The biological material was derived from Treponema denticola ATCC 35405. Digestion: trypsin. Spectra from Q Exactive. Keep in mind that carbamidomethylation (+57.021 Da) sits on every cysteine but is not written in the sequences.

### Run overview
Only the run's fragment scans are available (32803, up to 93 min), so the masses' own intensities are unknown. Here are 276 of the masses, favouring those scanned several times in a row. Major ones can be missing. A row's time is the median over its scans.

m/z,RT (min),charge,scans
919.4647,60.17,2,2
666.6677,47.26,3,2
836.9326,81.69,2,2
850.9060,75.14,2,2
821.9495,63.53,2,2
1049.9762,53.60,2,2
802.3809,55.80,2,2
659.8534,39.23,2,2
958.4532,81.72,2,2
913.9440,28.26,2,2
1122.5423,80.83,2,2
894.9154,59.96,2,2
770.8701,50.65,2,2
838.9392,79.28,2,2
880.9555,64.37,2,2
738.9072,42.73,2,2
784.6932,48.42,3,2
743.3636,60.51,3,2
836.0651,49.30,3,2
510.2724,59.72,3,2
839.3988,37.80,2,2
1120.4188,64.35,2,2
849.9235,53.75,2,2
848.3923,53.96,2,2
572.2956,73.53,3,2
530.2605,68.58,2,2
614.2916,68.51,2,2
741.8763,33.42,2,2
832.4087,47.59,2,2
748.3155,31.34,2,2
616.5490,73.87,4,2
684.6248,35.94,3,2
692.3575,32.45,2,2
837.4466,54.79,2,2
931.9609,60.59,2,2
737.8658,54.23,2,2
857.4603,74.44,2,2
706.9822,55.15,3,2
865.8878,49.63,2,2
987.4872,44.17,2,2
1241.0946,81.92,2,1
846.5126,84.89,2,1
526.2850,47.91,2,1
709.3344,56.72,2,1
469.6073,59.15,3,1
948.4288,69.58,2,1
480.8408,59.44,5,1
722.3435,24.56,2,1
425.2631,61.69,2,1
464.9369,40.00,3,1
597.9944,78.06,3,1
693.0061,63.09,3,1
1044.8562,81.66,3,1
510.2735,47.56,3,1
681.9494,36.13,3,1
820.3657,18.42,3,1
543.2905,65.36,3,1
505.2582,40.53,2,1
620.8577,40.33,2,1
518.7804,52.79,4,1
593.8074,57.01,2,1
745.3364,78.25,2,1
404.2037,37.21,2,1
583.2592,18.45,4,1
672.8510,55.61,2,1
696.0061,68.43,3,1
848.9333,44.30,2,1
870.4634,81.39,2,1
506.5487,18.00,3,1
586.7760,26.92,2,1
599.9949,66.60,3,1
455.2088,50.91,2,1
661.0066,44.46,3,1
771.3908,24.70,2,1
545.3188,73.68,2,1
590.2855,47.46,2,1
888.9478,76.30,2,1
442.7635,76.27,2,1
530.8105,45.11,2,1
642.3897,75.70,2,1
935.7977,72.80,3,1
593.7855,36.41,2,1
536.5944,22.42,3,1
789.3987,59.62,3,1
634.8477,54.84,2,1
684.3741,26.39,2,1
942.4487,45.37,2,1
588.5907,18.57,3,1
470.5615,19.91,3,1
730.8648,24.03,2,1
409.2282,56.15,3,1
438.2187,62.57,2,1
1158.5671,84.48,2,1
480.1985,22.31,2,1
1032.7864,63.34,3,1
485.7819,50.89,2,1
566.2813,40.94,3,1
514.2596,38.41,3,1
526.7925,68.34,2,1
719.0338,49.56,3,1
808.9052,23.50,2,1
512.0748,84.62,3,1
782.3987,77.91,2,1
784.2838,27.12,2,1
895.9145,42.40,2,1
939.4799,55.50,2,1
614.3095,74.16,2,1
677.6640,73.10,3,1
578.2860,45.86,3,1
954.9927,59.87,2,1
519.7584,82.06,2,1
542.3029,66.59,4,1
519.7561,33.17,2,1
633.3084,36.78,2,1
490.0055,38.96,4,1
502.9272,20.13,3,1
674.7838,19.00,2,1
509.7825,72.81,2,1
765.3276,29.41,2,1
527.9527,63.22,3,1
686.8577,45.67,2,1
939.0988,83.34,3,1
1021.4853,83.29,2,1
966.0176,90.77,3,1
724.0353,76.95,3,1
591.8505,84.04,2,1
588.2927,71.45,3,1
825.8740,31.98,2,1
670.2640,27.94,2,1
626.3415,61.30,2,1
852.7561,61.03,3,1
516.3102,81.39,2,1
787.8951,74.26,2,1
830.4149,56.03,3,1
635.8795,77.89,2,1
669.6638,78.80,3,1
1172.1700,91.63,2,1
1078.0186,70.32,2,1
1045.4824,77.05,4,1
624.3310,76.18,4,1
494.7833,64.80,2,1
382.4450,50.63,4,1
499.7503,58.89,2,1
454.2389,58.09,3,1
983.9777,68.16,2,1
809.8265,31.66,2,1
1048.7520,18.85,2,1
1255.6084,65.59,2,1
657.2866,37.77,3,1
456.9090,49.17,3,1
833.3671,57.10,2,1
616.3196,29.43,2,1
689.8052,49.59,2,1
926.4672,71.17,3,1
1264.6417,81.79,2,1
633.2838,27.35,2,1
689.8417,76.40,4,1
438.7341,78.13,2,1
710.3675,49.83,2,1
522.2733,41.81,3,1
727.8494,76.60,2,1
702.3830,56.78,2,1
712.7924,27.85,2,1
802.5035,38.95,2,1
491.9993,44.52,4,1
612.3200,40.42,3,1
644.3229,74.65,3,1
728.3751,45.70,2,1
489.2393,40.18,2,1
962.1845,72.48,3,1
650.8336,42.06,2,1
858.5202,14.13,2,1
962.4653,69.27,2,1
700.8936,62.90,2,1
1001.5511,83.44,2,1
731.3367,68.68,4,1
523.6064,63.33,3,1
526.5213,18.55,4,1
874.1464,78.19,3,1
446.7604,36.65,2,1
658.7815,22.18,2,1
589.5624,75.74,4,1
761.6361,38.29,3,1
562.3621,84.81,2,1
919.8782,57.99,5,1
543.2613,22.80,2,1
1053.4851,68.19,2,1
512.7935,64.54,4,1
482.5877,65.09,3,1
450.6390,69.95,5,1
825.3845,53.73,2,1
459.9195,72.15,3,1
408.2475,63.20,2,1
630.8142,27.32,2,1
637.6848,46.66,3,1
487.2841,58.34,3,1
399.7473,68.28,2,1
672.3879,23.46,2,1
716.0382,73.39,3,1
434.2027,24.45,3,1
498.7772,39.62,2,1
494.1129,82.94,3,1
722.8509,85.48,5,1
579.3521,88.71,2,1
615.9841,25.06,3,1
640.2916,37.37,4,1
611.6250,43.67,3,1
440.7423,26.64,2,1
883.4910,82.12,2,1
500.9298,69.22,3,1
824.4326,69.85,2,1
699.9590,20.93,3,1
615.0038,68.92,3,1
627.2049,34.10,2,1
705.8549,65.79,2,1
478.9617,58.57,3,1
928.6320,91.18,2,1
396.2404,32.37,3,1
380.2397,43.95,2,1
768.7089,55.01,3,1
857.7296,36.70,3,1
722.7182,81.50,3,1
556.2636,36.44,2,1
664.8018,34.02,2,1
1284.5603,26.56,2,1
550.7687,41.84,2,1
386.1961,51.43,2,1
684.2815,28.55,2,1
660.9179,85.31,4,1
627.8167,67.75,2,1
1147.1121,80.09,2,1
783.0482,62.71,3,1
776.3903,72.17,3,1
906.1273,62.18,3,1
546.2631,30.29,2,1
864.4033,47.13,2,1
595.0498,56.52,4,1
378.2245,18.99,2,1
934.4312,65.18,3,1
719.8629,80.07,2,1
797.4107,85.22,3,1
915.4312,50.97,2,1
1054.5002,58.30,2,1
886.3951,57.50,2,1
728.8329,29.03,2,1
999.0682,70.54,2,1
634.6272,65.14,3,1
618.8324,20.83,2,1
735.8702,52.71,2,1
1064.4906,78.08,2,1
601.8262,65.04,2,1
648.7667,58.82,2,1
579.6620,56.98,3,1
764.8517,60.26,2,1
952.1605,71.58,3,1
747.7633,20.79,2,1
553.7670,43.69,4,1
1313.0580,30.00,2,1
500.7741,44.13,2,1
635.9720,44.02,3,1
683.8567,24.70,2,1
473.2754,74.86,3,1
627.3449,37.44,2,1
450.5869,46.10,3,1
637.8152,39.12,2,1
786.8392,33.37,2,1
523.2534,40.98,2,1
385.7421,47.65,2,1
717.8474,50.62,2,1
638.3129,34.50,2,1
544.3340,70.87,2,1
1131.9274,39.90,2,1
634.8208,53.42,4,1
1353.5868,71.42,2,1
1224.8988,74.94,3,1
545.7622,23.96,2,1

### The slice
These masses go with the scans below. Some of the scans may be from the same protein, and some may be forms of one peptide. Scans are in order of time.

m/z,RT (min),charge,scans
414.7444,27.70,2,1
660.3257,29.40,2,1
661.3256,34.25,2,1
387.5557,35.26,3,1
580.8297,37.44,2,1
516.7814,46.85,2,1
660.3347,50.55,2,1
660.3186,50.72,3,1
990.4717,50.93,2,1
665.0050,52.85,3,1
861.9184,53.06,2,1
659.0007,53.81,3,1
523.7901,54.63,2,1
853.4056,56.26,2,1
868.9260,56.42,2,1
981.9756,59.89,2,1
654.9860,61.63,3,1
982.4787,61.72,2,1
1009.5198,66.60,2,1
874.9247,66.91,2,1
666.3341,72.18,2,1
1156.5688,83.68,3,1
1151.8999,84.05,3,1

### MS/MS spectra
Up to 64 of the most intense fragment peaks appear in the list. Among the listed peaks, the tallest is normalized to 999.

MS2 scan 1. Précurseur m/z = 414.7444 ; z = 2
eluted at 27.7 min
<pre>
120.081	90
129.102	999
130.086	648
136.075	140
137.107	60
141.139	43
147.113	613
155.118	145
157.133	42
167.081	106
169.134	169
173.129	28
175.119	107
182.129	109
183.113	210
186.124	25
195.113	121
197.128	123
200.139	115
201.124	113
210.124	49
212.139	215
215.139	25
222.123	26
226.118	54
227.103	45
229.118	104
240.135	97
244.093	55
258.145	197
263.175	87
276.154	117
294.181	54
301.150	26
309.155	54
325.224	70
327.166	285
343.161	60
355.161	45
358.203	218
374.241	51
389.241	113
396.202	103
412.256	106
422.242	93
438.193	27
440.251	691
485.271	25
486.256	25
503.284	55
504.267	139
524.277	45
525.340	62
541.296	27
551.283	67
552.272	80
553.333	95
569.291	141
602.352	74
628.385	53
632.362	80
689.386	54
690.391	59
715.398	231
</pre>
Fragment ions: 147.113 (y1) | 276.154 (y2) | 389.241 (y3) | 504.267 (y4) | 632.362 (y5) | 689.386 (y6) | 197.128 (b2) | 325.224 (b3) | 440.251 (b4) | 553.333 (b5) | 129.102 (y1-H2O) | 130.086 (y1-NH3) | 258.145 (y2-H2O) | 486.256 (y4-H2O) | 422.242 (b4-H2O) | 169.134 (a2) | 412.256 (a4) | 525.340 (a5) | 301.150 (internal-GKD)
Proposed sequence: [Delta:H(2)C(2)]-IGKDIEK
Confidence: 55%

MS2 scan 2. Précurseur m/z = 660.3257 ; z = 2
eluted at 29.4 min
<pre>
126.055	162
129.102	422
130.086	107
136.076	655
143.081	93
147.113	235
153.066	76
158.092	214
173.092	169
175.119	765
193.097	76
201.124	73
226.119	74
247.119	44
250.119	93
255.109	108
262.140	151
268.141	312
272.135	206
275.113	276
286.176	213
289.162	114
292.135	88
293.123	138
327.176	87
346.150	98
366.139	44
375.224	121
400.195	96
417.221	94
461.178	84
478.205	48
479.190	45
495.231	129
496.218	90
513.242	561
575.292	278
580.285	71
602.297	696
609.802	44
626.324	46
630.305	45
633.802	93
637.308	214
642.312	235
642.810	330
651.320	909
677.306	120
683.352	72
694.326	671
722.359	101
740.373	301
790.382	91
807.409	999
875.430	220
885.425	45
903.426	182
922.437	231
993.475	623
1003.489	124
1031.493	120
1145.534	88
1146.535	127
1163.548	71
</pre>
Fragment ions: 175.119 (y1) | 289.162 (y2) | 417.221 (y3) | 580.285 (y4) | 637.308 (y5) | 694.326 (y6) | 807.409 (y7) | 922.437 (y8) | 993.475 (y9) | 575.292 (y10^2+) | 327.176 (b2) | 513.242 (b4) | 626.324 (b5) | 683.352 (b6) | 740.373 (b7) | 903.426 (b8) | 1031.493 (b9) | 1145.534 (b10) | 158.092 (y1-NH3) | 272.135 (y2-NH3) | 400.195 (y3-NH3) | 677.306 (y6-NH3) | 790.382 (y7-NH3) | 495.231 (b4-H2O) | 496.218 (b4-NH3) | 722.359 (b7-H2O) | 885.425 (b8-H2O) | 143.081 (a1) | 1003.489 (a9) | 651.320 (precursor-H2O^2+) | 136.076 (imm Y)
Proposed sequence: [Acetyl]-QRADLGGYQNR
Confidence: 90%

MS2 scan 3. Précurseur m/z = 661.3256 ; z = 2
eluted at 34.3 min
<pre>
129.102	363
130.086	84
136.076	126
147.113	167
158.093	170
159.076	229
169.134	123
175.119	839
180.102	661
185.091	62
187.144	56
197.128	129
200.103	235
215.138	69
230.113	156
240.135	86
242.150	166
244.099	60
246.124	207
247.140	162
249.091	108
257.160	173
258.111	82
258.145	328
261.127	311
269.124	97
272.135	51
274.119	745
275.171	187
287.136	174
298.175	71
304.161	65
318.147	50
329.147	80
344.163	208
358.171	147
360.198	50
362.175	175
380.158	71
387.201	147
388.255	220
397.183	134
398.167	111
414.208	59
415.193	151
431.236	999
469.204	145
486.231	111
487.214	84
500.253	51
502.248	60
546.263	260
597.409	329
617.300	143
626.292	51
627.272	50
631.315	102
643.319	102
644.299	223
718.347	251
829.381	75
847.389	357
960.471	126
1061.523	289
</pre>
Fragment ions: 175.119 (y1) | 360.198 (y3) | 431.236 (y4) | 546.263 (y5) | 617.300 (y6) | 718.347 (y7) | 847.389 (y8) | 960.471 (y9) | 1061.523 (y10) | 261.127 (b2) | 362.175 (b3) | 158.093 (y1-NH3) | 272.135 (y2-NH3) | 414.208 (y4-NH3) | 829.381 (y8-H2O) | 415.193 (y8-H2O^2+) | 197.128 (b2-CH4SO) | 298.175 (b3-CH4SO) | 344.163 (b3-H2O) | 258.111 (internal-ADA) | 329.147 (internal-ADAA)
Proposed sequence: IM[Oxidation]TIETADAANR
Confidence: 99%

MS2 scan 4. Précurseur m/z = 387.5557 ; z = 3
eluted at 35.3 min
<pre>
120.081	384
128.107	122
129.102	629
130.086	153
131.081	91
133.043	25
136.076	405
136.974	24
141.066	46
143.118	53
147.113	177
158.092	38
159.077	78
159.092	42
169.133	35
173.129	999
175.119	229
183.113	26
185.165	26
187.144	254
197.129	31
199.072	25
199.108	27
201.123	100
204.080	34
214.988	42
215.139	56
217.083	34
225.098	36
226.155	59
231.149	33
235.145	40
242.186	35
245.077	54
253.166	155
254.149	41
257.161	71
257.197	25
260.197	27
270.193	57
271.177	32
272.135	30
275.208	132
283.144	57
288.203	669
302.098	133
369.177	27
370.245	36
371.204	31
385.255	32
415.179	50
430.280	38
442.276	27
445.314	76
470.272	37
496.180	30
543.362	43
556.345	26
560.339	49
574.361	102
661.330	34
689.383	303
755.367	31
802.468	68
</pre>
Fragment ions: 147.113 (y1) | 275.208 (y2) | 445.314 (y4) | 574.361 (y5) | 689.383 (y6) | 802.468 (y7) | 201.123 (b2) | 129.102 (y1-H2O) | 130.086 (y1-NH3) | 257.197 (y2-H2O) | 556.345 (y5-H2O) | 183.113 (b2-H2O) | 173.129 (a2) | 302.098 (internal-DEG)
Proposed sequence: SIGTIDEGLKK
Confidence: 99%

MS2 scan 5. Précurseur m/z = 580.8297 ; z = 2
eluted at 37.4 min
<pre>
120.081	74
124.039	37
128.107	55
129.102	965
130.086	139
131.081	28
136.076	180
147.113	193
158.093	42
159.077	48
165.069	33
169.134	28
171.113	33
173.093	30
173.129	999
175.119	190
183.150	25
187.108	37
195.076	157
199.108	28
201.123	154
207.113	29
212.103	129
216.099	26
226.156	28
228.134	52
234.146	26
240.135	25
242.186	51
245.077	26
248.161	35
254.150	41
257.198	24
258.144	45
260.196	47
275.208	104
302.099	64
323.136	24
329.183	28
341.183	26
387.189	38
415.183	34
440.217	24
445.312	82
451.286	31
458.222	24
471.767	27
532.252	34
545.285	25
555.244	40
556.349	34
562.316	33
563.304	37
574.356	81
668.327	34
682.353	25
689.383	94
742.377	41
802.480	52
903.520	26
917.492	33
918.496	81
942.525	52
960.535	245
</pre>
Same neutral mass as scan 4, at another charge, but 2 min later. The peaks in common include scan 4's b2, y1, y2, y4, y5 and y6.
Fragment ions: 147.113 (y1) | 275.208 (y2) | 445.312 (y4) | 574.356 (y5) | 689.383 (y6) | 903.520 (y8) | 960.535 (y9) | 201.123 (b2) | 258.144 (b3) | 129.102 (y1-H2O) | 130.086 (y1-NH3) | 257.198 (y2-H2O) | 556.349 (y5-H2O) | 942.525 (y9-H2O) | 471.767 (y9-H2O^2+) | 240.135 (b3-H2O) | 341.183 (b4-H2O) | 173.129 (a2) | 131.081 (internal-GT-CO) | 159.077 (internal-GT) | 171.113 (internal-IG) | 242.186 (internal-LK) | 245.077 (internal-DE) | 302.099 (internal-DEG) | 387.189 (internal-GTID) | 415.183 (internal-IDEG)
Proposed sequence: SIGTIDEGLKK
Confidence: 99%

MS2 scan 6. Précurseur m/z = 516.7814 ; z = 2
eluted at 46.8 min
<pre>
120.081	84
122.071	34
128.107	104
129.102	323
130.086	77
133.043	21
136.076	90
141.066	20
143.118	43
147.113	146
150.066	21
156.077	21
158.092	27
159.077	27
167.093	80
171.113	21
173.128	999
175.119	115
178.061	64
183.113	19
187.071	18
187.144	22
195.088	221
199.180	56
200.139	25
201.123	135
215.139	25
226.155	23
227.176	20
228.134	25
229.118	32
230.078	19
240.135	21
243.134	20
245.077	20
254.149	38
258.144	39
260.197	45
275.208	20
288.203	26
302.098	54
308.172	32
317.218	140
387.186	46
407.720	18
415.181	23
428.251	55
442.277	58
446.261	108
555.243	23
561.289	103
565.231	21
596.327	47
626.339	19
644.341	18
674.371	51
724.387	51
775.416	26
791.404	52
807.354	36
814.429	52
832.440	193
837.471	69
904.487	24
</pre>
Relative to scan 5, this peptide measures about 128.10 Da lighter. Recurring here: scan 5's b2, b3 and y1. Moved by the same mass: that scan's y4 to 317.218 (y3 here), y5 to 446.261 (y4 here), y6 to 561.289 (y5 here), y8 to 775.416 (y7 here), y9 to 832.440 (y8 here).
Fragment ions: 147.113 (y1) | 260.197 (y2) | 317.218 (y3) | 446.261 (y4) | 561.289 (y5) | 674.371 (y6) | 775.416 (y7) | 832.440 (y8) | 201.123 (b2) | 258.144 (b3) | 129.102 (y1-H2O) | 130.086 (y1-NH3) | 428.251 (y4-H2O) | 814.429 (y8-H2O) | 407.720 (y8-H2O^2+) | 183.113 (b2-H2O) | 240.135 (b3-H2O) | 173.128 (a2) | 141.066 (internal-GT-H2O) | 143.118 (internal-IG-CO) | 159.077 (internal-GT) | 171.113 (internal-IG) | 187.071 (internal-EG) | 187.144 (internal-TI-CO) | 215.139 (internal-TI) | 229.118 (internal-ID) | 245.077 (internal-DE) | 302.098 (internal-DEG) | 387.186 (internal-GTID) | 415.181 (internal-IDEG)
Proposed sequence: SIGTIDEGLK
Confidence: 99%

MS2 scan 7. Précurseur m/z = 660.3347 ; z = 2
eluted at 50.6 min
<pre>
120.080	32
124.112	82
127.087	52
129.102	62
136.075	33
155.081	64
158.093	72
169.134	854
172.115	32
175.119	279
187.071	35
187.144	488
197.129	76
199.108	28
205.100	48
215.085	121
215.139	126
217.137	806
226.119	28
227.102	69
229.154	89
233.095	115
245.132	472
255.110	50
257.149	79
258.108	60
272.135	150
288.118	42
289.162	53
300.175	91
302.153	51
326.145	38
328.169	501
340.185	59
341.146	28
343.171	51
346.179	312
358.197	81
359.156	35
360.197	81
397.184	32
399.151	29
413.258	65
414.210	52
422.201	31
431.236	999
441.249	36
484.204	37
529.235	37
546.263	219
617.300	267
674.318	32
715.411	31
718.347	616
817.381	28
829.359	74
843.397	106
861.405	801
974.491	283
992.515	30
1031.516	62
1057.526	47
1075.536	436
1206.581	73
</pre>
Relative to scan 3, the neutral mass is about 1.98 Da lighter. The peaks in common include scan 3's y1, y3, y4, y5, y6 and y7.
Fragment ions: 175.119 (y1) | 289.162 (y2) | 360.197 (y3) | 431.236 (y4) | 546.263 (y5) | 617.300 (y6) | 718.347 (y7) | 861.405 (y8) | 974.491 (y9) | 1075.536 (y10) | 1206.581 (y11) | 245.132 (b2) | 346.179 (b3) | 1031.516 (b10) | 158.093 (y1-NH3) | 272.135 (y2-NH3) | 343.171 (y3-NH3) | 414.210 (y4-NH3) | 529.235 (y5-NH3) | 843.397 (y8-H2O) | 422.201 (y8-H2O^2+) | 1057.526 (y10-H2O) | 328.169 (b3-H2O) | 441.249 (b4-H2O) | 217.137 (a2) | 187.071 (internal-AD) | 187.144 (internal-TI-CO) | 197.129 (internal-TI-H2O) | 205.100 (internal-MT-CO) | 215.085 (internal-MT-H2O) | 215.139 (internal-TI) | 229.154 (internal-IE[Methyl]-CO) | 233.095 (internal-MT) | 257.149 (internal-IE[Methyl]) | 258.108 (internal-ADA) | 288.118 (internal-TAD) | 340.185 (internal-TIE[Methyl]-H2O) | 358.197 (internal-TIE[Methyl]) | 359.156 (internal-TADA)
Proposed sequence: IMTIE[Methyl]TADAANR
Confidence: 90%

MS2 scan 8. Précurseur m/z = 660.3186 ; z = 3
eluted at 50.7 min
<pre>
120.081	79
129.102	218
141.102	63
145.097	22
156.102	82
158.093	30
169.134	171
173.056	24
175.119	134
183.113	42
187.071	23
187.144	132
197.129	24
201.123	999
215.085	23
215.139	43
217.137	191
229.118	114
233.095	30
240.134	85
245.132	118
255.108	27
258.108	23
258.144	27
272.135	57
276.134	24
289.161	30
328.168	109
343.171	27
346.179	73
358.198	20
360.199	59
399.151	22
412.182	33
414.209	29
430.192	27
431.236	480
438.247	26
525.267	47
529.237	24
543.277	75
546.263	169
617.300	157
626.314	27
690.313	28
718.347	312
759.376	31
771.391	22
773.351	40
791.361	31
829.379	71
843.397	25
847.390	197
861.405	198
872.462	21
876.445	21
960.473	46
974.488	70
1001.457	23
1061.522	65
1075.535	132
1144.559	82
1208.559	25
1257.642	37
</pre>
Compared with scan 3, the neutral mass is about 657.30 Da heavier. Shared peaks include scan 3's y3, y4, y5, y6, y7, y8, y9 and y10.
Fragment ions: 175.119 (y1) | 289.161 (y2) | 360.199 (y3) | 431.236 (y4) | 546.263 (y5) | 617.300 (y6) | 718.347 (y7) | 847.390 (y8) | 960.473 (y9) | 1061.522 (y10) | 1208.559 (y11) | 229.118 (b2) | 771.391 (b7) | 158.093 (y1-NH3) | 272.135 (y2-NH3) | 343.171 (y3-NH3) | 414.209 (y4-NH3) | 529.237 (y5-NH3) | 829.379 (y8-H2O) | 1144.559 (y11-CH4SO) | 1257.642 (y12-CH4SO) | 1001.457 (b9-H2O) | 201.123 (a2) | 258.144 (a3) | 173.056 (internal-GD) | 187.071 (internal-AD) | 187.144 (internal-TI-CO) | 197.129 (internal-TI-H2O) | 215.139 (internal-TI) | 258.108 (internal-ADA) | 430.192 (internal-GDEK)
Proposed sequence: DIGDEKIM[Oxidation]TIETADAANR
Confidence: 99%

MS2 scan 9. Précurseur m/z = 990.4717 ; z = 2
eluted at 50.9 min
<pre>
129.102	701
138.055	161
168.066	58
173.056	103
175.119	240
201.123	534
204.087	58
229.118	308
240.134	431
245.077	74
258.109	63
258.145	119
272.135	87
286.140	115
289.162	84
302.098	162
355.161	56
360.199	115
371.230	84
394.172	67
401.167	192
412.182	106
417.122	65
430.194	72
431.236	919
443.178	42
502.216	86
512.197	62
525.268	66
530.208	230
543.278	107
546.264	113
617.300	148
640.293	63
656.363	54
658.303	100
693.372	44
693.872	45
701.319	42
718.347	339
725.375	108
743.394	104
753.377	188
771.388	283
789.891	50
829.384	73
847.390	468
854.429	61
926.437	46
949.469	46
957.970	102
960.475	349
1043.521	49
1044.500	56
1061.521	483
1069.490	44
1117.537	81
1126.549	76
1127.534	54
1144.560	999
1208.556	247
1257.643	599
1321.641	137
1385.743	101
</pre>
Fragment ions: 175.119 (y1) | 289.162 (y2) | 360.199 (y3) | 431.236 (y4) | 546.264 (y5) | 617.300 (y6) | 718.347 (y7) | 847.390 (y8) | 960.475 (y9) | 1061.521 (y10) | 1208.556 (y11) | 1321.641 (y12) | 725.375 (y13^2+) | 789.891 (y14^2+) | 229.118 (b2) | 286.140 (b3) | 401.167 (b4) | 530.208 (b5) | 658.303 (b6) | 771.388 (b7) | 272.135 (y2-NH3) | 701.319 (y7-NH3) | 829.384 (y8-H2O) | 1043.521 (y10-H2O) | 1044.500 (y10-NH3) | 1144.560 (y11-CH4SO) | 1257.643 (y12-CH4SO) | 1385.743 (y13-CH4SO) | 693.372 (y13-CH4SO^2+) | 512.197 (b5-H2O) | 640.293 (b6-H2O) | 753.377 (b7-H2O) | 854.429 (b8-CH4SO) | 201.123 (a2) | 258.145 (a3) | 502.216 (a5) | 743.394 (a7) | 957.970 (precursor-CH4SO^2+) | 173.056 (internal-GD) | 245.077 (internal-DE) | 258.109 (internal-ADA) | 302.098 (internal-GDE) | 371.230 (internal-EKI) | 430.194 (internal-GDEK) | 693.872 (y13-CH4SO^2+ isotope)
Proposed sequence: DIGDEKIM[Oxidation]TIETADAANR isolated at M+1
Confidence: 99%

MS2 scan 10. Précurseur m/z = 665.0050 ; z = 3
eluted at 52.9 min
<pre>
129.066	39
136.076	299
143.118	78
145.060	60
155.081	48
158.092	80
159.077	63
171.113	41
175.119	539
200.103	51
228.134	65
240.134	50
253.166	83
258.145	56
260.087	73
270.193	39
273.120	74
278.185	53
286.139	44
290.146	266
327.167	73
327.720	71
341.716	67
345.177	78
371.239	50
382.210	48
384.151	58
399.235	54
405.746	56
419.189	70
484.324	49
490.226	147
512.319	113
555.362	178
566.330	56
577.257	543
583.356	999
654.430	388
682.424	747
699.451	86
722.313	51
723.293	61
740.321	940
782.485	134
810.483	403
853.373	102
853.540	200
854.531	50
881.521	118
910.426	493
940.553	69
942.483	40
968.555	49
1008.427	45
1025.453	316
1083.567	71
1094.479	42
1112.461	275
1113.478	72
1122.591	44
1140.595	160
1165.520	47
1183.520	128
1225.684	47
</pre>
Fragment ions: 175.119 (y1) | 290.146 (y2) | 419.189 (y3) | 490.226 (y4) | 577.257 (y5) | 740.321 (y6) | 910.426 (y8) | 1025.453 (y9) | 1183.520 (y11) | 270.193 (b2) | 399.235 (b3) | 512.319 (b4) | 583.356 (b5) | 682.424 (b6) | 341.716 (b6^2+) | 810.483 (b7) | 405.746 (b7^2+) | 881.521 (b8) | 968.555 (b9) | 1140.595 (b11) | 158.092 (y1-NH3) | 273.120 (y2-NH3) | 722.313 (y6-H2O) | 723.293 (y6-NH3) | 1008.427 (y9-NH3) | 1094.479 (y10-H2O) | 1165.520 (y11-H2O) | 253.166 (b2-NH3) | 382.210 (b3-NH3) | 566.330 (b5-NH3) | 1122.591 (b11-H2O) | 371.239 (a3) | 484.324 (a4) | 555.362 (a5) | 654.430 (a6) | 782.485 (a7) | 940.553 (a9) | 143.118 (internal-AV-CO) | 159.077 (internal-AS) | 171.113 (internal-AV) | 200.103 (internal-QA) | 228.134 (internal-VQ) | 260.087 (internal-SN[Deamidated]G) | 286.139 (internal-N[Deamidated]GI) | 136.076 (imm Y)
Proposed sequence: IRELAVQASN[Deamidated]GIYSAEDR
Confidence: 99%

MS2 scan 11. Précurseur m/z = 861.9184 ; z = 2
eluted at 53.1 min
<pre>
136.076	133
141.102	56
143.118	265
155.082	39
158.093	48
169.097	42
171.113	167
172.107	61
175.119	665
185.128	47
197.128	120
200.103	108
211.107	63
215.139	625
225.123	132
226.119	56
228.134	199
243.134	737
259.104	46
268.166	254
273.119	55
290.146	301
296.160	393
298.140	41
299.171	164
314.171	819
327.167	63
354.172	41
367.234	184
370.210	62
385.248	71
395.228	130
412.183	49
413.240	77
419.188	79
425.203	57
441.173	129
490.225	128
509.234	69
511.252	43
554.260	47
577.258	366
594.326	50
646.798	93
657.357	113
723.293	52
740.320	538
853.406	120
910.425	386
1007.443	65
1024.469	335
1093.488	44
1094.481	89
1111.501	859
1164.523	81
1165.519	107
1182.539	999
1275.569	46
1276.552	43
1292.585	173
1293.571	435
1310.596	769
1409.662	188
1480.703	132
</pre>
Relative to scan 10, the neutral mass is about 270.17 Da lighter. Shared peaks include that scan's y1, y2, y3, y4, y5, y6 and y8.
Fragment ions: 175.119 (y1) | 290.146 (y2) | 419.188 (y3) | 490.225 (y4) | 577.258 (y5) | 740.320 (y6) | 853.406 (y7) | 910.425 (y8) | 1024.469 (y9) | 1111.501 (y10) | 1182.539 (y11) | 1310.596 (y12) | 1409.662 (y13) | 1480.703 (y14) | 243.134 (b2) | 314.171 (b3) | 413.240 (b4) | 158.093 (y1-NH3) | 273.119 (y2-NH3) | 723.293 (y6-NH3) | 1007.443 (y9-NH3) | 1093.488 (y10-H2O) | 1094.481 (y10-NH3) | 1164.523 (y11-H2O) | 1165.519 (y11-NH3) | 1292.585 (y12-H2O) | 1293.571 (y12-NH3) | 646.798 (y12-H2O^2+) | 225.123 (b2-H2O) | 296.160 (b3-H2O) | 395.228 (b4-H2O) | 594.326 (b6-H2O) | 215.139 (a2) | 143.118 (internal-AV-CO) | 171.113 (internal-AV) | 172.107 (internal-QA-CO) | 185.128 (internal-LA) | 200.103 (internal-QA) | 228.134 (internal-VQ) | 259.104 (internal-SNG) | 299.171 (internal-AVQ) | 370.210 (internal-AVQA) | 136.076 (imm Y)
Proposed sequence: ELAVQASNGIYSAEDR
Confidence: 99%

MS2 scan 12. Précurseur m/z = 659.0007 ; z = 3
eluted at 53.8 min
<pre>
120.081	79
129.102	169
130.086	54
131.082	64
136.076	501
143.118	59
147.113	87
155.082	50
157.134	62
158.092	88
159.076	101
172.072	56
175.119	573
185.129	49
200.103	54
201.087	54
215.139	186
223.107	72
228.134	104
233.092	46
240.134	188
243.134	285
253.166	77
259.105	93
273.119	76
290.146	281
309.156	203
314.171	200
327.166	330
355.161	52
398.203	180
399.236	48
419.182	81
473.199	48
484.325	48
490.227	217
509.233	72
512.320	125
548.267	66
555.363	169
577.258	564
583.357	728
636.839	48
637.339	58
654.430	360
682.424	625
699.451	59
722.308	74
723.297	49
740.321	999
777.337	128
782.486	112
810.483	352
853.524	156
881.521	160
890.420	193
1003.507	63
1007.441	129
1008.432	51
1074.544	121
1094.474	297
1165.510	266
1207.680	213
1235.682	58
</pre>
Against scan 10, the neutral mass is about 18.01 Da lighter. The peaks in common include scan 10's b6, b7, b8, y1, y2, y4, y5 and y6. Shifted by that mass: that scan's y9 to 1007.441, y11 to 1165.510.
Fragment ions: 175.119 (y1) | 290.146 (y2) | 490.227 (y4) | 577.258 (y5) | 740.321 (y6) | 1007.441 (y9) | 1094.474 (y10) | 1165.510 (y11) | 399.236 (b3) | 512.320 (b4) | 583.357 (b5) | 682.424 (b6) | 810.483 (b7) | 881.521 (b8) | 1235.682 (b12) | 158.092 (y1-NH3) | 273.119 (y2-NH3) | 473.199 (y4-NH3) | 722.308 (y6-H2O) | 723.297 (y6-NH3) | 253.166 (b2-NH3) | 484.325 (a4) | 555.363 (a5) | 654.430 (a6) | 782.486 (a7) | 853.524 (a8) | 1207.680 (a12) | 131.082 (internal-AS-CO) | 157.134 (internal-LA-CO) | 159.076 (internal-AS) | 185.129 (internal-LA) | 200.103 (internal-QA) | 201.087 (internal-AE) | 215.139 (internal-EL-CO) | 228.134 (internal-VQ) | 243.134 (internal-EL) | 314.171 (internal-ELA) | 355.161 (internal-SN[Ammonia-loss]GI) | 136.076 (imm Y)
Proposed sequence: IRELAVQASN[Ammonia-loss]GIYSAEDR
Confidence: 70%

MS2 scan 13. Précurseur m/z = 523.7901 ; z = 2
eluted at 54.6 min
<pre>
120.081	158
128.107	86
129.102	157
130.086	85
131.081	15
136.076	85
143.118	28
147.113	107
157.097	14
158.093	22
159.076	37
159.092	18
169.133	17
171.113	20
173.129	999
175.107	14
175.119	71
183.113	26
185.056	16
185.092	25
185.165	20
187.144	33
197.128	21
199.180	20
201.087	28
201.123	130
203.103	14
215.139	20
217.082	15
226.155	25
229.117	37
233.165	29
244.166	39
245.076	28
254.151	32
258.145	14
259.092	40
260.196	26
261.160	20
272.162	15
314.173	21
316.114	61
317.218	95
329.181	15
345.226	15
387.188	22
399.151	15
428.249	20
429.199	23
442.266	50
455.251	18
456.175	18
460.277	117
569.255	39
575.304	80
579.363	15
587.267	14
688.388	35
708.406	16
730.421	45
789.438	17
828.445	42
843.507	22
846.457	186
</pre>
Relative to scan 6, this peptide measures about 14.02 Da heavier. The peaks in common include that scan's b2, b3, y1, y2 and y3. Shifted by that mass: scan 6's y4 to 460.277, y5 to 575.304, y6 to 688.388, y7 to 789.438, y8 to 846.457.
Fragment ions: 147.113 (y1) | 260.196 (y2) | 317.218 (y3) | 460.277 (y4) | 575.304 (y5) | 688.388 (y6) | 789.438 (y7) | 846.457 (y8) | 201.123 (b2) | 258.145 (b3) | 129.102 (y1-H2O) | 130.086 (y1-NH3) | 442.266 (y4-H2O) | 828.445 (y8-H2O) | 183.113 (b2-H2O) | 173.129 (a2) | 131.081 (internal-GT-CO) | 143.118 (internal-IG-CO) | 159.076 (internal-GT) | 171.113 (internal-IG) | 187.144 (internal-TI-CO) | 197.128 (internal-TI-H2O) | 201.087 (internal-E[Methyl]G) | 215.139 (internal-TI) | 229.117 (internal-ID) | 254.151 (internal-IGT-H2O) | 259.092 (internal-DE[Methyl]) | 272.162 (internal-IGT) | 314.173 (internal-E[Methyl]GL) | 316.114 (internal-DE[Methyl]G) | 387.188 (internal-GTID) | 429.199 (internal-IDE[Methyl]G)
Proposed sequence: SIGTIDE[Methyl]GLK
Confidence: 90%

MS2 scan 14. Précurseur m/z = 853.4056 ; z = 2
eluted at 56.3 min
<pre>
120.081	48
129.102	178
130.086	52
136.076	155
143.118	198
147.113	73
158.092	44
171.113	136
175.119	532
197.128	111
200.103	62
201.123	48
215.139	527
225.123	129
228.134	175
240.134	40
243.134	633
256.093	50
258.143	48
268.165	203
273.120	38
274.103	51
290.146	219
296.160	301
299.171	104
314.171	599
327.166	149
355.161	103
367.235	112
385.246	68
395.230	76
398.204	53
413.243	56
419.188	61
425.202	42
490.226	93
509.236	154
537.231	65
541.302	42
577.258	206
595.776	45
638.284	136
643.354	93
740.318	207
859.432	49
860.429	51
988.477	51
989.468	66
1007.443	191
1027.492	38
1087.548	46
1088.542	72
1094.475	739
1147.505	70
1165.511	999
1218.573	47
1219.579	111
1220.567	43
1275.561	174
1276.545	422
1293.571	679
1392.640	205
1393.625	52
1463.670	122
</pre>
Compared with scan 11, the neutral mass is about 17.03 Da lighter. Recurring here: scan 11's b3, b4, y1, y2, y3, y4, y5 and y6. Moved by the same mass: that scan's y9 to 1007.443, y10 to 1094.475, y11 to 1165.511, y12 to 1293.571, y13 to 1392.640.
Fragment ions: 175.119 (y1) | 290.146 (y2) | 419.188 (y3) | 490.226 (y4) | 577.258 (y5) | 740.318 (y6) | 1007.443 (y9) | 1094.475 (y10) | 1165.511 (y11) | 1293.571 (y12) | 1392.640 (y13) | 1463.670 (y14) | 243.134 (b2) | 314.171 (b3) | 413.243 (b4) | 541.302 (b5) | 158.092 (y1-NH3) | 273.120 (y2-NH3) | 1147.505 (y11-H2O) | 1275.561 (y12-H2O) | 1276.545 (y12-NH3) | 638.284 (y12-H2O^2+) | 225.123 (b2-H2O) | 296.160 (b3-H2O) | 395.230 (b4-H2O) | 215.139 (a2) | 385.246 (a4) | 143.118 (internal-AV-CO) | 171.113 (internal-AV) | 200.103 (internal-QA) | 228.134 (internal-VQ) | 256.093 (internal-ASN[Ammonia-loss]) | 299.171 (internal-AVQ) | 355.161 (internal-SN[Ammonia-loss]GI) | 136.076 (imm Y)
Proposed sequence: ELAVQASN[Ammonia-loss]GIYSAEDR
Confidence: 70%

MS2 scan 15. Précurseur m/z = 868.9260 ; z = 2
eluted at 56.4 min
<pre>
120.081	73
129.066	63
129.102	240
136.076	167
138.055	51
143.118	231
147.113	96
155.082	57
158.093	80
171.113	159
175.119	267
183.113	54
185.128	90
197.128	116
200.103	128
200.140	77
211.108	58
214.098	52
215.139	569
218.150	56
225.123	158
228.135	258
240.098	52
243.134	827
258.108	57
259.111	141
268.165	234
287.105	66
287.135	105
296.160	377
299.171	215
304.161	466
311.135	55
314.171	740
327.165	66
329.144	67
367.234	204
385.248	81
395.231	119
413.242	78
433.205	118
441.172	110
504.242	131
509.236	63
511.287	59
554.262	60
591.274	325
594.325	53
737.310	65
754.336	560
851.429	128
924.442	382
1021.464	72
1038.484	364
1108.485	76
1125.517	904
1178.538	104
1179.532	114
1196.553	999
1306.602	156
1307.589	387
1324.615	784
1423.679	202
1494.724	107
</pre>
Fragment ions: no assignments
Proposed sequence: no confident match

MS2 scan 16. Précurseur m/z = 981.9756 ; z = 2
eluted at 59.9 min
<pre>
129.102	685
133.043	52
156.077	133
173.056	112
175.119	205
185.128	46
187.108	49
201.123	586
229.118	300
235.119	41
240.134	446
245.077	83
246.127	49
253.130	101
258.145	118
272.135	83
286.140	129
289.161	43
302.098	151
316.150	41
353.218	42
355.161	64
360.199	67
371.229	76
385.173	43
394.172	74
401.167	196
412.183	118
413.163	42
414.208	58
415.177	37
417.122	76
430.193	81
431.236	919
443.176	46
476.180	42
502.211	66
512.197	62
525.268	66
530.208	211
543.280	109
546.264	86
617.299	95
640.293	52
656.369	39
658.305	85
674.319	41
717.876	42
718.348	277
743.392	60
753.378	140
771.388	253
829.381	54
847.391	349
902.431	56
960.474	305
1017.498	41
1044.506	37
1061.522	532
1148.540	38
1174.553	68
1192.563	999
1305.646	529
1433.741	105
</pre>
Relative to scan 8, the neutral mass is about 16.00 Da lighter. Recurring here: that scan's y3, y4, y5, y6, y7, y8, y9 and y10. Moved by the same mass: that scan's y11 to 1192.563.
Fragment ions: 175.119 (y1) | 289.161 (y2) | 360.199 (y3) | 431.236 (y4) | 546.264 (y5) | 617.299 (y6) | 718.348 (y7) | 847.391 (y8) | 960.474 (y9) | 1061.522 (y10) | 1192.563 (y11) | 1305.646 (y12) | 1433.741 (y13) | 229.118 (b2) | 286.140 (b3) | 401.167 (b4) | 530.208 (b5) | 658.305 (b6) | 771.388 (b7) | 902.431 (b8) | 272.135 (y2-NH3) | 414.208 (y4-NH3) | 829.381 (y8-H2O) | 1174.553 (y11-H2O) | 512.197 (b5-H2O) | 640.293 (b6-H2O) | 753.378 (b7-H2O) | 201.123 (a2) | 258.145 (a3) | 502.211 (a5) | 743.392 (a7) | 173.056 (internal-GD) | 245.077 (internal-DE) | 302.098 (internal-GDE) | 353.218 (internal-EKI-H2O) | 371.229 (internal-EKI) | 430.193 (internal-GDEK)
Proposed sequence: DIGDEKIMTIETADAANR
Confidence: 99%

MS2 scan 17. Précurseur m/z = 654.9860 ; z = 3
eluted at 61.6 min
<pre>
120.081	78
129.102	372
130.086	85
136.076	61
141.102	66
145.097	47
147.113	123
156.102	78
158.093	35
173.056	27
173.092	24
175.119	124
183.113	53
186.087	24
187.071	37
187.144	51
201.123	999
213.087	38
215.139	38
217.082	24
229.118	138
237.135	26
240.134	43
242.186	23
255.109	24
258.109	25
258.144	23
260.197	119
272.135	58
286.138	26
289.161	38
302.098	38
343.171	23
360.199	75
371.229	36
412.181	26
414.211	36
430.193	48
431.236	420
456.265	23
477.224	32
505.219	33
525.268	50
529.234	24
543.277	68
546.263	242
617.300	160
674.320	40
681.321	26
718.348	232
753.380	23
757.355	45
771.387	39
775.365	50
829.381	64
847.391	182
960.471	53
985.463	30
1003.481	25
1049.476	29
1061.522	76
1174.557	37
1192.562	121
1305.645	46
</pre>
The same neutral mass as scan 16, in a different charge state, but 2 min later. Recurring here: that scan's y5, y6, y7, y8, y9, y10, y11 and y12.
Fragment ions: 175.119 (y1) | 289.161 (y2) | 360.199 (y3) | 431.236 (y4) | 546.263 (y5) | 617.300 (y6) | 718.348 (y7) | 847.391 (y8) | 960.471 (y9) | 1061.522 (y10) | 1192.562 (y11) | 1305.645 (y12) | 229.118 (b2) | 286.138 (b3) | 771.387 (b7) | 1003.481 (b9) | 158.093 (y1-NH3) | 272.135 (y2-NH3) | 343.171 (y3-NH3) | 414.211 (y4-NH3) | 529.234 (y5-NH3) | 829.381 (y8-H2O) | 1174.557 (y11-H2O) | 753.380 (b7-H2O) | 985.463 (b9-H2O) | 201.123 (a2) | 258.144 (a3) | 145.097 (internal-TA-CO) | 173.056 (internal-GD) | 173.092 (internal-TA) | 186.087 (internal-AN) | 187.071 (internal-AD) | 187.144 (internal-TI-CO) | 215.139 (internal-TI) | 242.186 (internal-KI) | 258.109 (internal-ADA) | 302.098 (internal-GDE) | 371.229 (internal-EKI) | 430.193 (internal-GDEK)
Proposed sequence: DIGDEKIMTIETADAANR
Confidence: 99%

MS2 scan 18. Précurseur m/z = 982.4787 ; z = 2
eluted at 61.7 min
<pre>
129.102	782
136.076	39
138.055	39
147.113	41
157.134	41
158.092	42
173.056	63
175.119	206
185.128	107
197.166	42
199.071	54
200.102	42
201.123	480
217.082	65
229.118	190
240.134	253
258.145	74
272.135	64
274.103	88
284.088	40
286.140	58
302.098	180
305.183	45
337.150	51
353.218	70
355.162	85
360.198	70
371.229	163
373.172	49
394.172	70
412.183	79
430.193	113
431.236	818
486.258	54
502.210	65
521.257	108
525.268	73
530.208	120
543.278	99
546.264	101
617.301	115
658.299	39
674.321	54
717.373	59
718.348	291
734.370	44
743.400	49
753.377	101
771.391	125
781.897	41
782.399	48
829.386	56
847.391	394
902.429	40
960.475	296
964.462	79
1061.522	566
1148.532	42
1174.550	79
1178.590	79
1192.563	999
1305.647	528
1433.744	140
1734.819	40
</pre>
Fragment ions: 175.119 (y1) | 360.198 (y3) | 431.236 (y4) | 546.264 (y5) | 617.301 (y6) | 718.348 (y7) | 847.391 (y8) | 960.475 (y9) | 1061.522 (y10) | 1192.563 (y11) | 1305.647 (y12) | 1433.744 (y13) | 717.373 (y13^2+) | 781.897 (y14^2+) | 1734.819 (y16) | 229.118 (b2) | 286.140 (b3) | 530.208 (b5) | 658.299 (b6) | 771.391 (b7) | 902.429 (b8) | 158.092 (y1-NH3) | 272.135 (y2-NH3) | 829.386 (y8-H2O) | 1174.550 (y11-H2O) | 753.377 (b7-H2O) | 201.123 (a2) | 258.145 (a3) | 173.056 (internal-GD) | 284.088 (internal-GDE-H2O) | 302.098 (internal-GDE) | 353.218 (internal-EKI-H2O) | 355.162 (internal-DEK-H2O) | 371.229 (internal-EKI) | 373.172 (internal-DEK) | 430.193 (internal-GDEK) | 486.258 (internal-DEKI) | 782.399 (y14^2+ isotope)
Proposed sequence: DIGDEKIMTIETADAANR isolated at M+1
Confidence: 99%

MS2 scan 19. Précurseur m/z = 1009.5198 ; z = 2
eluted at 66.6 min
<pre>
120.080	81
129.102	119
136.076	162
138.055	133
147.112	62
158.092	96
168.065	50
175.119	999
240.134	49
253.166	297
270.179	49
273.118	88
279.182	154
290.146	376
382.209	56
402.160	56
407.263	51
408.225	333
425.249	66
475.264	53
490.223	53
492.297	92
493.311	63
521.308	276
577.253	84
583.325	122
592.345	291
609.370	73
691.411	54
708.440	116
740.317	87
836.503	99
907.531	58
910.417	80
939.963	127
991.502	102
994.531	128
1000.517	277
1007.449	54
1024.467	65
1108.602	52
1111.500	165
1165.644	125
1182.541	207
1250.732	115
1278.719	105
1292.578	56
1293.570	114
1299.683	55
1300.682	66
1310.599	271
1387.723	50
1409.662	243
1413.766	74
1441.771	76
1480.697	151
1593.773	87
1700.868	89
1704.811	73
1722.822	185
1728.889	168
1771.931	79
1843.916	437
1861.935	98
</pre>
Against scan 10, this peptide measures about 25.03 Da heavier. The peaks in common include scan 10's y1, y2, y4, y5, y6 and y8. Shifted by that mass: that scan's b11 to 1165.644.
Fragment ions: 175.119 (y1) | 290.146 (y2) | 490.223 (y4) | 577.253 (y5) | 740.317 (y6) | 910.417 (y8) | 1024.467 (y9) | 1111.500 (y10) | 1182.541 (y11) | 1310.599 (y12) | 1409.662 (y13) | 1480.697 (y14) | 1593.773 (y15) | 1722.822 (y16) | 939.963 (y17^2+) | 425.249 (b3) | 609.370 (b5) | 708.440 (b6) | 836.503 (b7) | 907.531 (b8) | 1108.602 (b10) | 1165.644 (b11) | 583.325 (b11^2+) | 1278.719 (b12) | 1441.771 (b13) | 1728.889 (b16) | 1843.916 (b17) | 158.092 (y1-NH3) | 273.118 (y2-NH3) | 402.160 (y3-NH3) | 1007.449 (y9-NH3) | 1292.578 (y12-H2O) | 1293.570 (y12-NH3) | 1704.811 (y16-H2O) | 279.182 (b2-NH3) | 408.225 (b3-NH3) | 521.308 (b4-NH3) | 592.345 (b5-NH3) | 691.411 (b6-NH3) | 1000.517 (precursor-H2O^2+) | 136.076 (imm Y)
Proposed sequence: [Delta:H(2)C(2)]-IRELAVQASNGIYSAEDR
Confidence: 90%

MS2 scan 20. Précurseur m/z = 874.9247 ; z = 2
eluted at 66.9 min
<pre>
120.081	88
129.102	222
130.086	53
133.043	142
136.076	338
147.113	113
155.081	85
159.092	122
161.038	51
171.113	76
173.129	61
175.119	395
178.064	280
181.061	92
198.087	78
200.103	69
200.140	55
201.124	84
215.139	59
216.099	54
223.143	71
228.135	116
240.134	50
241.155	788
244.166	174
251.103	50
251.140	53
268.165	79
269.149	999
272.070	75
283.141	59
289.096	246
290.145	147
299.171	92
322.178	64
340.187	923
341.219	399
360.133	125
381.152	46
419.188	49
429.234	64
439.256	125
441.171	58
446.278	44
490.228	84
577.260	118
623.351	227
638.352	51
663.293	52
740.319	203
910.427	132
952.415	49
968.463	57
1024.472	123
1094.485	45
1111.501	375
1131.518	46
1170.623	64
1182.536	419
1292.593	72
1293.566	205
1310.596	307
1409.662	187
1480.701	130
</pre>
Against scan 11, the neutral mass is about 26.01 Da heavier. Recurring here: scan 11's y6, y8, y9, y10, y11, y12, y13 and y14. Shifted by that mass: scan 11's b2 to 269.149, b3 to 340.187, b4 to 439.256.
Fragment ions: 175.119 (y1) | 290.145 (y2) | 419.188 (y3) | 490.228 (y4) | 577.260 (y5) | 740.319 (y6) | 910.427 (y8) | 1024.472 (y9) | 1111.501 (y10) | 1182.536 (y11) | 1310.596 (y12) | 1409.662 (y13) | 1480.701 (y14) | 269.149 (b2) | 340.187 (b3) | 439.256 (b4) | 638.352 (b6) | 1292.593 (y12-H2O) | 1293.566 (y12-NH3) | 251.140 (b2-H2O) | 322.178 (b3-H2O) | 241.155 (a2) | 171.113 (internal-AV) | 200.103 (internal-QA) | 200.140 (internal-VQ-CO) | 228.135 (internal-VQ) | 251.103 (internal-YS) | 299.171 (internal-AVQ) | 136.076 (imm Y)
Proposed sequence: [Delta:H(2)C(2)]-ELAVQASNGIYSAEDR
Confidence: 85%

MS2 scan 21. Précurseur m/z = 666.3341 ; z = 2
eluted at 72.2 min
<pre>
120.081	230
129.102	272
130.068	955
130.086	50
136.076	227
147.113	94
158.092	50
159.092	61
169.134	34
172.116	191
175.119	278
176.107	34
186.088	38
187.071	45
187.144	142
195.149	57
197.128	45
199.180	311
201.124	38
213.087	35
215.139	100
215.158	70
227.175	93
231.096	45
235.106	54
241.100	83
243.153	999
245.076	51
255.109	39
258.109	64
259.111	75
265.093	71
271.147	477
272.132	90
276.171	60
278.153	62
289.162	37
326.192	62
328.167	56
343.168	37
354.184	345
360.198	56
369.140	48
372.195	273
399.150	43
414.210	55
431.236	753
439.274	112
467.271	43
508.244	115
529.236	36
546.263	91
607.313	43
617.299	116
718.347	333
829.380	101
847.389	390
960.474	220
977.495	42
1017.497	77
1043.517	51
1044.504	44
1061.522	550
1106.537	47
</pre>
Against scan 3, the neutral mass is about 10.02 Da heavier. The peaks in common include that scan's y3, y4, y5, y6, y7, y8, y9 and y10. Shifted by that mass: that scan's b2 to 271.147, b3 to 372.195.
Fragment ions: 175.119 (y1) | 289.162 (y2) | 360.198 (y3) | 431.236 (y4) | 546.263 (y5) | 617.299 (y6) | 718.347 (y7) | 847.389 (y8) | 960.474 (y9) | 1061.522 (y10) | 271.147 (b2) | 372.195 (b3) | 1043.517 (b10) | 158.092 (y1-NH3) | 272.132 (y2-NH3) | 414.210 (y4-NH3) | 529.236 (y5-NH3) | 829.380 (y8-H2O) | 1044.504 (y10-NH3) | 354.184 (b3-H2O) | 467.271 (b4-H2O) | 243.153 (a2) | 186.088 (internal-AN) | 187.071 (internal-AD) | 187.144 (internal-TI-CO) | 197.128 (internal-TI-H2O) | 213.087 (internal-ET-H2O) | 215.139 (internal-TI) | 231.096 (internal-ET) | 258.109 (internal-ADA)
Proposed sequence: [Delta:H(2)C(2)]-IMTIETADAANR
Confidence: 80%

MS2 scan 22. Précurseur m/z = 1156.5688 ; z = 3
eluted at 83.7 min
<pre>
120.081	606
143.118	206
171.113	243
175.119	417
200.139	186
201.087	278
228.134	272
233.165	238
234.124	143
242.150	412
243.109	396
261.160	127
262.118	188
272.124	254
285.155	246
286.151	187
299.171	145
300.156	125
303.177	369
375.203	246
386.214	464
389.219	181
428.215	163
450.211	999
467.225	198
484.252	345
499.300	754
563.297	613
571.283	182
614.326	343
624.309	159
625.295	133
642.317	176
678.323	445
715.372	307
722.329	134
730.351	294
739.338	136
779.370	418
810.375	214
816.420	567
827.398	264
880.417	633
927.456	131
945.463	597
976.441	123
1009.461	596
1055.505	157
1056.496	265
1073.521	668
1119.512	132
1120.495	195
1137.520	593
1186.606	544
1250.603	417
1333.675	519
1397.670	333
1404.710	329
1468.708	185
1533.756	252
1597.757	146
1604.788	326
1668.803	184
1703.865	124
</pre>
Fragment ions: 175.119 (y1) | 303.177 (y2) | 450.211 (y3) | 563.297 (y4) | 678.323 (y5) | 779.370 (y6) | 880.417 (y7) | 1009.461 (y8) | 1137.520 (y9) | 1250.603 (y10) | 1397.670 (y11) | 1468.708 (y12) | 1597.757 (y13) | 171.113 (b2) | 285.155 (b3) | 484.252 (b5) | 571.283 (b6) | 642.317 (b7) | 827.398 (b9) | 286.151 (y2-NH3) | 386.214 (y3-CH4SO) | 499.300 (y4-CH4SO) | 715.372 (y6-CH4SO) | 816.420 (y7-CH4SO) | 945.463 (y8-CH4SO) | 1073.521 (y9-CH4SO) | 1119.512 (y9-H2O) | 1120.495 (y9-NH3) | 1186.606 (y10-CH4SO) | 1333.675 (y11-CH4SO) | 1404.710 (y12-CH4SO) | 1533.756 (y13-CH4SO) | 1604.788 (y14-CH4SO) | 1703.865 (y15-CH4SO) | 467.225 (b5-NH3) | 624.309 (b7-H2O) | 625.295 (b7-NH3) | 739.338 (b8-NH3) | 810.375 (b9-NH3) | 143.118 (a2) | 614.326 (a7) | 200.139 (internal-LN-CO) | 201.087 (internal-AE) | 228.134 (internal-LN) | 233.165 (internal-FI-CO) | 234.124 (internal-NF-CO) | 242.150 (internal-IQ) | 243.109 (internal-NQ) | 261.160 (internal-FI) | 262.118 (internal-NF) | 272.124 (internal-AEA) | 299.171 (internal-QVA) | 300.156 (internal-VAE) | 375.203 (internal-INF) | 389.219 (internal-FIQ) | 428.215 (internal-QVAE) | 120.081 (imm F)
Proposed sequence: GLNQASANASNGINFIQVAEAFLQETTDIM[Oxidation]QR
Confidence: 99%

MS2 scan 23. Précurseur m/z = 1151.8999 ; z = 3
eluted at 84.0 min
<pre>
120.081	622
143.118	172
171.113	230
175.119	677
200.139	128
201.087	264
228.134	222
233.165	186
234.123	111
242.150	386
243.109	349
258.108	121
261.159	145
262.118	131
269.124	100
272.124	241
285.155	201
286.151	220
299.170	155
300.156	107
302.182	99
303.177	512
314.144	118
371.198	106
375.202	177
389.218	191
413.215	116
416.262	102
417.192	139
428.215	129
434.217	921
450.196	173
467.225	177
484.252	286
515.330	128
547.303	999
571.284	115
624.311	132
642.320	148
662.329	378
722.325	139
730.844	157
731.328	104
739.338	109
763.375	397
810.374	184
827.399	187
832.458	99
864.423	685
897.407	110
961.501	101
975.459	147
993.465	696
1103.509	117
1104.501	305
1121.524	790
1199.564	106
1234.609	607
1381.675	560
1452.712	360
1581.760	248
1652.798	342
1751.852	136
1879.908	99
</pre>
Fragment ions: 175.119 (y1) | 303.177 (y2) | 434.217 (y3) | 547.303 (y4) | 662.329 (y5) | 763.375 (y6) | 864.423 (y7) | 993.465 (y8) | 1121.524 (y9) | 1234.609 (y10) | 1381.675 (y11) | 1452.712 (y12) | 1581.760 (y13) | 1652.798 (y14) | 1751.852 (y15) | 1879.908 (y16) | 171.113 (b2) | 285.155 (b3) | 413.215 (b4) | 484.252 (b5) | 571.284 (b6) | 642.320 (b7) | 827.399 (b9) | 1199.564 (b13) | 286.151 (y2-NH3) | 417.192 (y3-NH3) | 975.459 (y8-H2O) | 1103.509 (y9-H2O) | 1104.501 (y9-NH3) | 467.225 (b5-NH3) | 624.311 (b7-H2O) | 739.338 (b8-NH3) | 810.374 (b9-NH3) | 897.407 (b10-NH3) | 143.118 (a2) | 200.139 (internal-LN-CO) | 201.087 (internal-AE) | 228.134 (internal-LN) | 233.165 (internal-FI-CO) | 234.123 (internal-NF-CO) | 242.150 (internal-IQ) | 243.109 (internal-NQ) | 258.108 (internal-QE) | 261.159 (internal-FI) | 262.118 (internal-NF) | 272.124 (internal-AEA) | 299.170 (internal-QVA) | 300.156 (internal-VAE) | 314.144 (internal-NQA) | 375.202 (internal-INF) | 389.218 (internal-FIQ) | 428.215 (internal-QVAE) | 120.081 (imm F)
Proposed sequence: GLNQASANASN[Deamidated]GINFIQVAEAFLQETTDIMQR isolated at M+1
Confidence: 85%

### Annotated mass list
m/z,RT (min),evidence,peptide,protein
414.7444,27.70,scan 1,[Delta:H(2)C(2)]-IGKDIEK (uncertain),"Flagellin (Q73MN1), if the peptide is right"
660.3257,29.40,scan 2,[Acetyl]-QRADLGGYQNR,Flagellin (Q73MN1)
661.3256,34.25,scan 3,IM[Oxidation]TIETADAANR,Flagellin (Q73MN1)
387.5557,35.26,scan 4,SIGTIDEGLKK,Flagellin (Q73MN1)
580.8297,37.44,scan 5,SIGTIDEGLKK,Flagellin (Q73MN1)
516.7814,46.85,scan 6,SIGTIDEGLK,Flagellin (Q73MN1)
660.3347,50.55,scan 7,IMTIE[Methyl]TADAANR,Flagellin (Q73MN1)
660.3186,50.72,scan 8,DIGDEKIM[Oxidation]TIETADAANR,Flagellin (Q73MN1)
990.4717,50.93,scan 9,DIGDEKIM[Oxidation]TIETADAANR isolated at M+1,Flagellin (Q73MN1)
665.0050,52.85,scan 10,IRELAVQASN[Deamidated]GIYSAEDR,Flagellin (Q73MN1)
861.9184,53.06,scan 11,ELAVQASNGIYSAEDR,Flagellin (Q73MN1)
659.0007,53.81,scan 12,IRELAVQASN[Ammonia-loss]GIYSAEDR (uncertain),"Flagellin (Q73MN1), if the peptide is right"
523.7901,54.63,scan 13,SIGTIDE[Methyl]GLK,Flagellin (Q73MN1)
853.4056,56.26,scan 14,ELAVQASN[Ammonia-loss]GIYSAEDR (uncertain),"Flagellin (Q73MN1), if the peptide is right"
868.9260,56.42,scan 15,not assigned,-
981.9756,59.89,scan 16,DIGDEKIMTIETADAANR,Flagellin (Q73MN1)
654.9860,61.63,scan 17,DIGDEKIMTIETADAANR,Flagellin (Q73MN1)
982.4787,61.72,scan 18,DIGDEKIMTIETADAANR isolated at M+1,Flagellin (Q73MN1)
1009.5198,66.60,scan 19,[Delta:H(2)C(2)]-IRELAVQASNGIYSAEDR,Flagellin (Q73MN1)
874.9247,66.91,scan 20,[Delta:H(2)C(2)]-ELAVQASNGIYSAEDR,Flagellin (Q73MN1)
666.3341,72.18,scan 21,[Delta:H(2)C(2)]-IMTIETADAANR (uncertain),"Flagellin (Q73MN1), if the peptide is right"
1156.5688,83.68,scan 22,GLNQASANASNGINFIQVAEAFLQETTDIM[Oxidation]QR,Flagellin (Q73MN1)
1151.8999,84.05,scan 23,GLNQASANASN[Deamidated]GINFIQVAEAFLQETTDIMQR isolated at M+1,Flagellin (Q73MN1)

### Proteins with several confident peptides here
- Scans 2, 3, 4, 5, 6, 7, 8, 9, 10, 11, 13, 16, 17, 18, 19, 20, 22 and 23: 8 peptides of Flagellin (TDE_1477, Q73MN1). These scans cover residues 58-107, 181-209 and 213-223 of its 286 residues. Scans 1, 12, 14 and 21 may belong here too.